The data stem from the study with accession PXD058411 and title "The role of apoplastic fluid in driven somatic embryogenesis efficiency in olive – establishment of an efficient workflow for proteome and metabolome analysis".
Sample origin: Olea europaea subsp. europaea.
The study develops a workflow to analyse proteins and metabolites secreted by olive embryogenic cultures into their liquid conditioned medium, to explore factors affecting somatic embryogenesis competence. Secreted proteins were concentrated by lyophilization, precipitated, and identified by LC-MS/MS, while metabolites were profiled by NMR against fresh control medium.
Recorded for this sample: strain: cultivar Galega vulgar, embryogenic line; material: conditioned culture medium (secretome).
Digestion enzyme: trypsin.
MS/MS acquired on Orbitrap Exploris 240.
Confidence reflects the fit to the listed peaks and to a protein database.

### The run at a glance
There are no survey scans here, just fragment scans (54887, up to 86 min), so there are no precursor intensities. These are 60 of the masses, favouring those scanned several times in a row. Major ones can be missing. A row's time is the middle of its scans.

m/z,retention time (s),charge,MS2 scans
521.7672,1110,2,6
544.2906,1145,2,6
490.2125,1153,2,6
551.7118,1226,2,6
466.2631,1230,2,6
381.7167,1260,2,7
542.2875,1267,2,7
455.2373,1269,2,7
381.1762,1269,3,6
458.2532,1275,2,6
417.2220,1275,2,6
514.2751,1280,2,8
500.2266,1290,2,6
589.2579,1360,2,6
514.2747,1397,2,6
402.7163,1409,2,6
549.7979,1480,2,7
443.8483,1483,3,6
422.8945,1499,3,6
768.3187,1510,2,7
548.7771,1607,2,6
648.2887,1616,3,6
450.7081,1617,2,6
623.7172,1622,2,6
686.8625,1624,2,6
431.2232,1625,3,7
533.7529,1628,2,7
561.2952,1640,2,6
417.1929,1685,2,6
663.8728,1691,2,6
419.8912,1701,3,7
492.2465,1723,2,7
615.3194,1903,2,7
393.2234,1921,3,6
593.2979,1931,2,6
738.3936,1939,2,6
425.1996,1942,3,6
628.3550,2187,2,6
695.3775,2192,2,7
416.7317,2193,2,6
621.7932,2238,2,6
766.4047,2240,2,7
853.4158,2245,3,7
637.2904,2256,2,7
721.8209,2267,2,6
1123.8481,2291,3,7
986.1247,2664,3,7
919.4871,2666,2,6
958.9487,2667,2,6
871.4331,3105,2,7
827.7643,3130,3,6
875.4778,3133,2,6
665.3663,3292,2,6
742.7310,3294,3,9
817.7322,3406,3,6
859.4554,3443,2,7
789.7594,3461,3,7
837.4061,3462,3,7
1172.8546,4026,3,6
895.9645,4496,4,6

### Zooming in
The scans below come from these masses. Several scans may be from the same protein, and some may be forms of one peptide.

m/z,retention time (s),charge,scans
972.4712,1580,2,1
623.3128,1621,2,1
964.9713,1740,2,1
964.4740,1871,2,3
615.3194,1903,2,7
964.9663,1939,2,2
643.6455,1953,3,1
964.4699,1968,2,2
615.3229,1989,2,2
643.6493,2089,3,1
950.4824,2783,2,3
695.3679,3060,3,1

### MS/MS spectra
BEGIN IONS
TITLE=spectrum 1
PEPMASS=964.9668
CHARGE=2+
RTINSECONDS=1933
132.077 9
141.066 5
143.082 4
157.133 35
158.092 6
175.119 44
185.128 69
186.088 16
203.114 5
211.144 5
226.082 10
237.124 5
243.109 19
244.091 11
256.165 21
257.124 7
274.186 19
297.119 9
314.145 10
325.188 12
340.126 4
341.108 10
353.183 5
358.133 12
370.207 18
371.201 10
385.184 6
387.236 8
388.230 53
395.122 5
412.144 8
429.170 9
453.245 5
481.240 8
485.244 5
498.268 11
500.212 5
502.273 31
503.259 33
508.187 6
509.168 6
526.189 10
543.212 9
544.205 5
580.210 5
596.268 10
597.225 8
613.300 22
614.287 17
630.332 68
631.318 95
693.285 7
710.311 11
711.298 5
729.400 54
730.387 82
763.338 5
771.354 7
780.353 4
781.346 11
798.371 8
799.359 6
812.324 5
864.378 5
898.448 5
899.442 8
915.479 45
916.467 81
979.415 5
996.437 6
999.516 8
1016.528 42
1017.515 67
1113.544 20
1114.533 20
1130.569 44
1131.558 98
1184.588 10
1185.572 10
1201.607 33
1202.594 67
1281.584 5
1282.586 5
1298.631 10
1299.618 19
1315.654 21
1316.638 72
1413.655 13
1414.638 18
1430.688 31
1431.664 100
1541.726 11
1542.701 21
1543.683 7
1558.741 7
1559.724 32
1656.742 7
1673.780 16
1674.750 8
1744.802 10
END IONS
Proposed sequence: LAANQDNANTWVQN[Deamidated]NVR [fairly high, 90%] or LAANQDNANTWVQNN[Deamidated]VR [very low, 5%]
Same sequence; the site is what is uncertain.
Peak assignments (top candidate): 175.119 (y1), 274.186 (y2), 388.230 (y3), 503.259 (y4), 631.318 (y5), 730.387 (y6), 916.467 (y7), 1017.515 (y8), 1131.558 (y9), 1202.594 (y10), 1316.638 (y11), 1431.664 (y12), 1559.724 (y13), 780.353 (y13^2+), 1673.780 (y14), 1744.802 (y15), 185.128 (b2), 256.165 (b3), 370.207 (b4), 498.268 (b5), 613.300 (b6), 798.371 (b8), 1298.631 (b12), 1541.726 (b14), 158.092 (y1-NH3), 371.201 (y3-NH3), 485.244 (y4-H2O), 614.287 (y5-NH3), 899.442 (y7-NH3), 999.516 (y8-H2O), 1113.544 (y9-H2O), 1114.533 (y9-NH3), 1184.588 (y10-H2O), 1185.572 (y10-NH3), 1299.618 (y11-NH3), 1413.655 (y12-H2O), 1414.638 (y12-NH3), 1542.701 (y13-NH3), 771.354 (y13-H2O^2+), 1656.742 (y14-NH3), 353.183 (b4-NH3), 481.240 (b5-NH3), 596.268 (b6-NH3), 710.311 (b7-NH3), 781.346 (b8-NH3), 996.437 (b10-NH3), 1281.584 (b12-NH3), 157.133 (a2), 143.082 (AA internal), 186.088 (AN internal), 243.109 (NQ internal), 257.124 (AAN internal), 314.145 (ANQ internal), 385.184 (AANQ internal), 1282.586 (b12-NH3 13C)

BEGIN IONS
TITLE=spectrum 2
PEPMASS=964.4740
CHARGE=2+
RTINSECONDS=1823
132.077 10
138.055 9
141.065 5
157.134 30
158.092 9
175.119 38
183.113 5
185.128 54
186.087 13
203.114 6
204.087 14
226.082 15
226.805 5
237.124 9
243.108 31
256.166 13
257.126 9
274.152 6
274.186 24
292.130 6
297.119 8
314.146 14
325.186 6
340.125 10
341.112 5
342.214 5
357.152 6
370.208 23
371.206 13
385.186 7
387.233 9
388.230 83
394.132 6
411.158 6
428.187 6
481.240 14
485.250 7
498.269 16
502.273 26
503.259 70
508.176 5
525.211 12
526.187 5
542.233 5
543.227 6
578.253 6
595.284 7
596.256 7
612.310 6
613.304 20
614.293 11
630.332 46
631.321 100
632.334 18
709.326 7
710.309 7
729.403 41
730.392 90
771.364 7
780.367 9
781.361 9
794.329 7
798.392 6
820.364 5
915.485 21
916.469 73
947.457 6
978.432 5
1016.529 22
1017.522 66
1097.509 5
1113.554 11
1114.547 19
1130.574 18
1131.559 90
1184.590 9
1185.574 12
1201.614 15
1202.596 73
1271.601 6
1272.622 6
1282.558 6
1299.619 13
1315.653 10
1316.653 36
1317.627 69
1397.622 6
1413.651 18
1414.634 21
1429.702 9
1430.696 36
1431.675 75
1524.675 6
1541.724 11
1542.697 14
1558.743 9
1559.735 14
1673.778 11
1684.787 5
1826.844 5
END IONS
Against scan 1, the neutral mass is about 0.99 Da lighter. Recurring here: that scan's b2, b3, b4, b5, b6, y1, y2 and y3. Moved by the same mass: scan 1's y4 to 502.273, y5 to 630.332, y6 to 729.403, y7 to 915.485, y8 to 1016.529.
Proposed sequence: LAANQDNANTWVQNNVR [high, 99%]
Peak assignments: 175.119 (y1), 274.186 (y2), 388.230 (y3), 502.273 (y4), 630.332 (y5), 729.403 (y6), 915.485 (y7), 1016.529 (y8), 1130.574 (y9), 1201.614 (y10), 1315.653 (y11), 1430.696 (y12), 1558.743 (y13), 185.128 (b2), 256.166 (b3), 370.208 (b4), 498.269 (b5), 613.304 (b6), 158.092 (y1-NH3), 371.206 (y3-NH3), 485.250 (y4-NH3), 1113.554 (y9-NH3), 1184.590 (y10-NH3), 1413.651 (y12-NH3), 1541.724 (y13-NH3), 771.364 (y13-NH3^2+), 481.240 (b5-NH3), 595.284 (b6-H2O), 709.326 (b7-H2O), 710.309 (b7-NH3), 780.367 (b8-H2O), 781.361 (b8-NH3), 157.134 (a2), 342.214 (a4), 257.126 (AAN internal), 314.146 (ANQ internal), 357.152 (QNN internal), 385.186 (AANQ internal), 1559.735 (y13 13C)

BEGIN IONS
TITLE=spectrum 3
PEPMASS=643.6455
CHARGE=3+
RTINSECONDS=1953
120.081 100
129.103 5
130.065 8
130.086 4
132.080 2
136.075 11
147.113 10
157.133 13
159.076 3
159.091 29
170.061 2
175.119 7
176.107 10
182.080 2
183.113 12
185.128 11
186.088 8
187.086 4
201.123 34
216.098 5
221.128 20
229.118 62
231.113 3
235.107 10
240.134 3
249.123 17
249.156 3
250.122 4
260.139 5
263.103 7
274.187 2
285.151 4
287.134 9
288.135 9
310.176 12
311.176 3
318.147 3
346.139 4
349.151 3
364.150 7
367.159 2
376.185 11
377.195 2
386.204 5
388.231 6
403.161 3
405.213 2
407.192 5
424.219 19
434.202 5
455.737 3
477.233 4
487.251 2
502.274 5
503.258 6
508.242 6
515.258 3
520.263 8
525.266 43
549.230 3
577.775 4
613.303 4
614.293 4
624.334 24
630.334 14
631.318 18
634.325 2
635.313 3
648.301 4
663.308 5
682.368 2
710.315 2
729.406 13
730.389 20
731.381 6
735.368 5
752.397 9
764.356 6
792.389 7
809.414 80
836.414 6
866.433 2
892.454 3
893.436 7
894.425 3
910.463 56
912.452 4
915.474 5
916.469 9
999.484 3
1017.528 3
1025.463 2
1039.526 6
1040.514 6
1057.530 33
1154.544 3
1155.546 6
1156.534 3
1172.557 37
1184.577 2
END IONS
Same neutral mass as scan 1, at another charge and at about the same time. Shared peaks include scan 1's y1, y2, y3, y4, y5, y6, y7 and y8.
Proposed sequence: LAANQDNANTWVQN[Deamidated]NVR [medium, 70%] or LAANQDNANTWVQ[Deamidated]NNVR [very low, 10%]
Same sequence; the site is what is uncertain.
Peak assignments (top candidate): 175.119 (y1), 274.187 (y2), 388.231 (y3), 503.258 (y4), 631.318 (y5), 730.389 (y6), 916.469 (y7), 1017.528 (y8), 185.128 (b2), 613.303 (b6), 614.293 (y5-NH3), 1184.577 (y10-H2O), 710.315 (b7-NH3), 157.133 (a2), 159.091 (immonium W)

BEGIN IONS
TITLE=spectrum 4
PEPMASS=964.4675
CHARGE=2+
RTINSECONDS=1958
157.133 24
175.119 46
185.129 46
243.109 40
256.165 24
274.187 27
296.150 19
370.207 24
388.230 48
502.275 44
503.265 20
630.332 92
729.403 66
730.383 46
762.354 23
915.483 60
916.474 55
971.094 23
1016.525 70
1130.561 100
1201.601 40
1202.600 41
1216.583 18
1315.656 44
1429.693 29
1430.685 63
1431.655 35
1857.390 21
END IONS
Same precursor as scan 2, but 2 min later. The peaks in common include scan 2's y5, y6, y7, y8, y9, y10, y11 and y12.
Proposed sequence: LAANQDNANTWVQNNVR [high, 99%]
Peak assignments: 175.119 (y1), 274.187 (y2), 388.230 (y3), 502.275 (y4), 630.332 (y5), 729.403 (y6), 915.483 (y7), 1016.525 (y8), 1130.561 (y9), 1201.601 (y10), 1315.656 (y11), 1430.685 (y12), 185.129 (b2), 256.165 (b3), 370.207 (b4), 157.133 (a2), 243.109 (NQ internal), 1202.600 (y10 13C)

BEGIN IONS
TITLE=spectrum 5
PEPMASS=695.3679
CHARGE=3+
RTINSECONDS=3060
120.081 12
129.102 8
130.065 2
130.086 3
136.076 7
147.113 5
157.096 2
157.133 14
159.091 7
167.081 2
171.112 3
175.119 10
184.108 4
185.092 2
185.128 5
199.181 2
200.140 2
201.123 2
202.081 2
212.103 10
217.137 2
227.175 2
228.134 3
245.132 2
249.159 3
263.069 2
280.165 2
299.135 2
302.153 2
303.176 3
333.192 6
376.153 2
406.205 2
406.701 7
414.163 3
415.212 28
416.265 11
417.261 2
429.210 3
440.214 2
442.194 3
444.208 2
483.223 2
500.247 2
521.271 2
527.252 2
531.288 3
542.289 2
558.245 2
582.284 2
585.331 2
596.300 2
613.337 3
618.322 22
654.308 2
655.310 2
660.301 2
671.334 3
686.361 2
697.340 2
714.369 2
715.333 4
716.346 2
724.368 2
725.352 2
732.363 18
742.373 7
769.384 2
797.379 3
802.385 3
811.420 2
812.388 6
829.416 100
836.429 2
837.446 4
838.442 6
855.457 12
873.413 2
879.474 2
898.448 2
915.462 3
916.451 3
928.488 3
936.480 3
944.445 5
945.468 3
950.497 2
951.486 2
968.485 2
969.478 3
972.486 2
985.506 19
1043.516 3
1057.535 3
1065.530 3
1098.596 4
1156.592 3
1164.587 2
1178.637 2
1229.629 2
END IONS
Proposed sequence: ALGGSNIELMLGVPNSDLQR [high, 99%]
Peak assignments: 175.119 (y1), 303.176 (y2), 416.265 (y3), 531.288 (y4), 618.322 (y5), 732.363 (y6), 829.416 (y7), 415.212 (y7^2+), 928.488 (y8), 985.506 (y9), 1098.596 (y10), 1229.629 (y11), 185.128 (b2), 500.247 (b6), 742.373 (b8), 855.457 (b9), 1156.592 (b12), 715.333 (y6-NH3), 812.388 (y7-NH3), 406.205 (y7-H2O^2+), 406.701 (y7-NH3^2+), 483.223 (b6-NH3), 596.300 (b7-NH3), 724.368 (b8-H2O), 725.352 (b8-NH3), 837.446 (b9-H2O), 968.485 (b10-H2O), 969.478 (b10-NH3), 157.133 (a2), 129.102 (GV-CO internal), 157.096 (GV internal), 171.112 (LG internal), 184.108 (PN-CO internal), 200.140 (NI-CO internal), 202.081 (SN internal), 212.103 (PN internal), 217.137 (LM-CO internal), 228.134 (NI internal), 245.132 (LM internal), 299.135 (PNS internal), 302.153 (MLG internal), 414.163 (PNSD internal), 444.208 (SNIE internal)

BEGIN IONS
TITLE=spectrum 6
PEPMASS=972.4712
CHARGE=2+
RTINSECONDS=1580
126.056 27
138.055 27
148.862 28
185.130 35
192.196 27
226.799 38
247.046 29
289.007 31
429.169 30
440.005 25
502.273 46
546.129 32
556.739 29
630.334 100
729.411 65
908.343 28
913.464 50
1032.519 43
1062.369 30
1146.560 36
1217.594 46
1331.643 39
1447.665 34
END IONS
Compared with scan 2, this peptide measures about 15.99 Da heavier. Recurring here: that scan's b2, y4, y5 and y6. Shifted by that mass: that scan's y8 to 1032.519, y9 to 1146.560, y10 to 1217.594, y11 to 1331.643.
Proposed sequence: LAANQDNANTW[Oxidation]VQNNVR [medium, 75%]
Peak assignments: 502.273 (y4), 630.334 (y5), 729.411 (y6), 1032.519 (y8), 1146.560 (y9), 1217.594 (y10), 1331.643 (y11), 185.130 (b2), 429.169 (ANQD internal)

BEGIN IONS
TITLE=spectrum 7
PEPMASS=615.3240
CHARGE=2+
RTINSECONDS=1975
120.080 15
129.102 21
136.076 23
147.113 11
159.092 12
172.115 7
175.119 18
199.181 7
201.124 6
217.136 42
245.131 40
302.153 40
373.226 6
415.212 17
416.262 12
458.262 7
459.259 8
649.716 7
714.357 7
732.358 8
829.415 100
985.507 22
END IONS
Relative to scan 5, this peptide measures about 854.45 Da lighter. Recurring here: that scan's y1, y3, y6, y7, y7^2+ and y9.
Proposed sequence: MLGVPNSDLQR [high, 99%]
Peak assignments: 175.119 (y1), 416.262 (y3), 732.358 (y6), 829.415 (y7), 415.212 (y7^2+), 985.507 (y9), 245.131 (b2), 302.153 (b3), 714.357 (y6-H2O), 217.136 (a2)

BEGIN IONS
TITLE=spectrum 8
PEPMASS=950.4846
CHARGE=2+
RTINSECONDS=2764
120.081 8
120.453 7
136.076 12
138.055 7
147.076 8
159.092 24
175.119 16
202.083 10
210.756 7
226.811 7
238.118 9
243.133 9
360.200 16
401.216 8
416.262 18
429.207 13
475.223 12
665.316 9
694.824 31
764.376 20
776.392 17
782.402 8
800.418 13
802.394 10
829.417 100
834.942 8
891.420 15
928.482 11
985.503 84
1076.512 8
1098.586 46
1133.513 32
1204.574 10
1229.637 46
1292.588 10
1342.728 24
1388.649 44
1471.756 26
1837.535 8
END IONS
Relative to scan 5, the neutral mass is about 184.13 Da lighter. Shared peaks include that scan's y1, y3, y7, y8, y9, y10 and y11.
Proposed sequence: GGSNIELMLGVPNSDLQR [high, 99%]
Peak assignments: 175.119 (y1), 416.262 (y3), 829.417 (y7), 928.482 (y8), 985.503 (y9), 1098.586 (y10), 1229.637 (y11), 1342.728 (y12), 1471.756 (y13), 202.083 (b3), 429.207 (b5), 401.216 (a5), 243.133 (IE internal)

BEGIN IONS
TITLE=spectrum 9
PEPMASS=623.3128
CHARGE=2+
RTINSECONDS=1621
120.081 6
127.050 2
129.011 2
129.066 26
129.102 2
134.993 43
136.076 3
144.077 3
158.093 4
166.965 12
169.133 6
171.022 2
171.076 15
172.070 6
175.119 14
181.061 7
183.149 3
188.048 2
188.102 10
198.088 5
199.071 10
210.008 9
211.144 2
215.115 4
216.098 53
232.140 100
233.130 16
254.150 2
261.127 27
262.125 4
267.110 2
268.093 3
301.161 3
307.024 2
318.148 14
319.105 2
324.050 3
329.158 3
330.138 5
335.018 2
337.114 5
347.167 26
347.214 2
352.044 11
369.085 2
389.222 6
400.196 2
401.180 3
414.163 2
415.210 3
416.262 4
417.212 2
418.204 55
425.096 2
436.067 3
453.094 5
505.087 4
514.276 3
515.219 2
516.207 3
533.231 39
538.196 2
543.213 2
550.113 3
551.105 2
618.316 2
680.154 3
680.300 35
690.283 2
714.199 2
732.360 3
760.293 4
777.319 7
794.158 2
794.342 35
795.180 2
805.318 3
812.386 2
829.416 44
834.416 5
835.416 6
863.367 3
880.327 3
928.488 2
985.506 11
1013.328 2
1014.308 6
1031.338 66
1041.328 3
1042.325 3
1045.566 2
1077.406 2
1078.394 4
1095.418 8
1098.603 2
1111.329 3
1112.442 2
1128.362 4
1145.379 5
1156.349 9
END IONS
Against scan 7, this peptide measures about 15.98 Da heavier. The peaks in common include scan 7's y1, y3, y6, y7, y7^2+ and y9.
Proposed sequence: M[Oxidation]LGVPNSDLQR [high, 99%]
Peak assignments: 175.119 (y1), 416.262 (y3), 618.316 (y5), 732.360 (y6), 829.416 (y7), 415.210 (y7^2+), 928.488 (y8), 985.506 (y9), 1098.603 (y10), 261.127 (b2), 318.148 (b3), 417.212 (b4), 514.276 (b5), 158.093 (y1-NH3), 812.386 (y7-NH3), 254.150 (b3-CH4SO), 233.130 (a2), 389.222 (a4)

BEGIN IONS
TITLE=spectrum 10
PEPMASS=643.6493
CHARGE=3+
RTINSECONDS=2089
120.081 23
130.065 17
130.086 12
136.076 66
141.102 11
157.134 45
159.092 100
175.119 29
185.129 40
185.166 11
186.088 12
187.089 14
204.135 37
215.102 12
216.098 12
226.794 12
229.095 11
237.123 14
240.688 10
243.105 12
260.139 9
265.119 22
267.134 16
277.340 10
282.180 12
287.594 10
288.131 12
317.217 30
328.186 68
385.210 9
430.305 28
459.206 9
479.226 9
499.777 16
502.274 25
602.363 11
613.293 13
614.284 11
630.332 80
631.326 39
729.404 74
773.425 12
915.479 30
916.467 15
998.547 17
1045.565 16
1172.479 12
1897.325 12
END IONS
Proposed sequence: LAANQDNANTWVQNNVR isolated at M+1 [low, 55%] or LAANQDNAN[Deamidated]TWVQNNVR [very low, 15%] or LAANQDN[Deamidated]ANTWVQNNVR [very low, 15%] or LAAN[Deamidated]QDNANTWVQNNVR [very low, 5%]
Either deamidation, or the instrument picked a heavier isotope.
Peak assignments (top candidate): 175.119 (y1), 502.274 (y4), 630.332 (y5), 729.404 (y6), 915.479 (y7), 185.129 (b2), 613.293 (b6), 157.134 (a2), 159.092 (immonium W)

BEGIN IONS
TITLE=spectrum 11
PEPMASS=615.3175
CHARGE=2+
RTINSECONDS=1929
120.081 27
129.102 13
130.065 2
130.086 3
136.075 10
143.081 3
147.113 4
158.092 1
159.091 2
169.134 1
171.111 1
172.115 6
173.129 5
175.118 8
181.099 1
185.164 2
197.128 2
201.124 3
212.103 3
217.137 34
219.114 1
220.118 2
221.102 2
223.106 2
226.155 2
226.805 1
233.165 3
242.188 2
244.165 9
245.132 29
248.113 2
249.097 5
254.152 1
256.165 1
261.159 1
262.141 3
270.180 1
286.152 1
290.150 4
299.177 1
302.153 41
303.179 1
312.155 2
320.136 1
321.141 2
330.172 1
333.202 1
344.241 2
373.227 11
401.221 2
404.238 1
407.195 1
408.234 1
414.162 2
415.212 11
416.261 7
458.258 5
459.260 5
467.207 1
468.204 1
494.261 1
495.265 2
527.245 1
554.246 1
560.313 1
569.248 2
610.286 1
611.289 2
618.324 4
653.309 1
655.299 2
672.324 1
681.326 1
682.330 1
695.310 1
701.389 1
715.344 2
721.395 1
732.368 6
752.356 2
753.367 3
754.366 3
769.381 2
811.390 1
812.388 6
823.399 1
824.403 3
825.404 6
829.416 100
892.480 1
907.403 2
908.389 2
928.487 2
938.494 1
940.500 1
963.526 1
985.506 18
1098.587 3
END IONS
Same precursor as scan 7. Recurring here: scan 7's b2, b3, y1, y3, y6, y7, y7^2+ and y9.
Proposed sequence: MLGVPNSDLQR [high, 99%]
Peak assignments: 175.118 (y1), 303.179 (y2), 416.261 (y3), 618.324 (y5), 732.368 (y6), 829.416 (y7), 415.212 (y7^2+), 928.487 (y8), 985.506 (y9), 1098.587 (y10), 245.132 (b2), 302.153 (b3), 401.221 (b4), 158.092 (y1-NH3), 286.152 (y2-NH3), 715.344 (y6-NH3), 812.388 (y7-NH3), 682.330 (b7-NH3), 217.137 (a2), 373.227 (a4), 169.134 (VP-CO internal), 171.111 (LG internal), 197.128 (VP internal), 212.103 (PN internal), 254.152 (GVP internal), 270.180 (LGV internal), 414.162 (PNSD internal), 527.245 (PNSDL internal)

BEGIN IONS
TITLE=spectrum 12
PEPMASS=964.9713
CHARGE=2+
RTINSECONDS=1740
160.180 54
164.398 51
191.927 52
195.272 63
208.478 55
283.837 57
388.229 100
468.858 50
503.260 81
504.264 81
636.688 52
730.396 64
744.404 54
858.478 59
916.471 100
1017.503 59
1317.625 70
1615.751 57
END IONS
Same precursor as scan 1, but 3 min earlier. The peaks in common include scan 1's y3, y4, y6, y7 and y8.
Proposed sequence: LAANQDNANTWVQN[Deamidated]NVR [medium, 75%]
Peak assignments: 388.229 (y3), 503.260 (y4), 730.396 (y6), 916.471 (y7), 1017.503 (y8)

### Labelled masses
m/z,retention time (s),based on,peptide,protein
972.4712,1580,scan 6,LAANQDNANTW[Oxidation]VQNNVR (uncertain),"Glucan endo-1,3-beta-glucosidase, acidic-like (A0A8S0T8E1), if the peptide is right"
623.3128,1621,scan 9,M[Oxidation]LGVPNSDLQR,"Glucan endo-1,3-beta-glucosidase, acidic-like (A0A8S0T8E1)"
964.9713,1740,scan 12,LAANQDNANTWVQN[Deamidated]NVR (uncertain),"Glucan endo-1,3-beta-glucosidase, acidic-like (A0A8S0T8E1), if the peptide is right"
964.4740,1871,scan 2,LAANQDNANTWVQNNVR,"Glucan endo-1,3-beta-glucosidase, acidic-like (A0A8S0T8E1)"
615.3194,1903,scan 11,MLGVPNSDLQR,"Glucan endo-1,3-beta-glucosidase, acidic-like (A0A8S0T8E1)"
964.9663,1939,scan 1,LAANQDNANTWVQN[Deamidated]NVR (site uncertain),"Glucan endo-1,3-beta-glucosidase, acidic-like (A0A8S0T8E1)"
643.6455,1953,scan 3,LAANQDNANTWVQN[Deamidated]NVR (site uncertain),"Glucan endo-1,3-beta-glucosidase, acidic-like (A0A8S0T8E1)"
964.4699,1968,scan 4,LAANQDNANTWVQNNVR,"Glucan endo-1,3-beta-glucosidase, acidic-like (A0A8S0T8E1)"
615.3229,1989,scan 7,MLGVPNSDLQR,"Glucan endo-1,3-beta-glucosidase, acidic-like (A0A8S0T8E1)"
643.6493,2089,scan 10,LAANQDNANTWVQNNVR isolated at M+1 (uncertain),"Glucan endo-1,3-beta-glucosidase, acidic-like (A0A8S0T8E1)"
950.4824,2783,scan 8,GGSNIELMLGVPNSDLQR,"Glucan endo-1,3-beta-glucosidase, acidic-like (A0A8S0T8E1)"
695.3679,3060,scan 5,ALGGSNIELMLGVPNSDLQR,"Glucan endo-1,3-beta-glucosidase, acidic-like (A0A8S0T8E1)"

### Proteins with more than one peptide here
- Scans 1, 2, 3, 4, 5, 7, 8, 9, 10 and 11: 4 peptides of Glucan endo-1,3-beta-glucosidase, acidic-like (OLEA9_A066957, A0A8S0T8E1). These scans cover residues 71-107 of its 343 residues. Scans 6 and 12 may belong here too.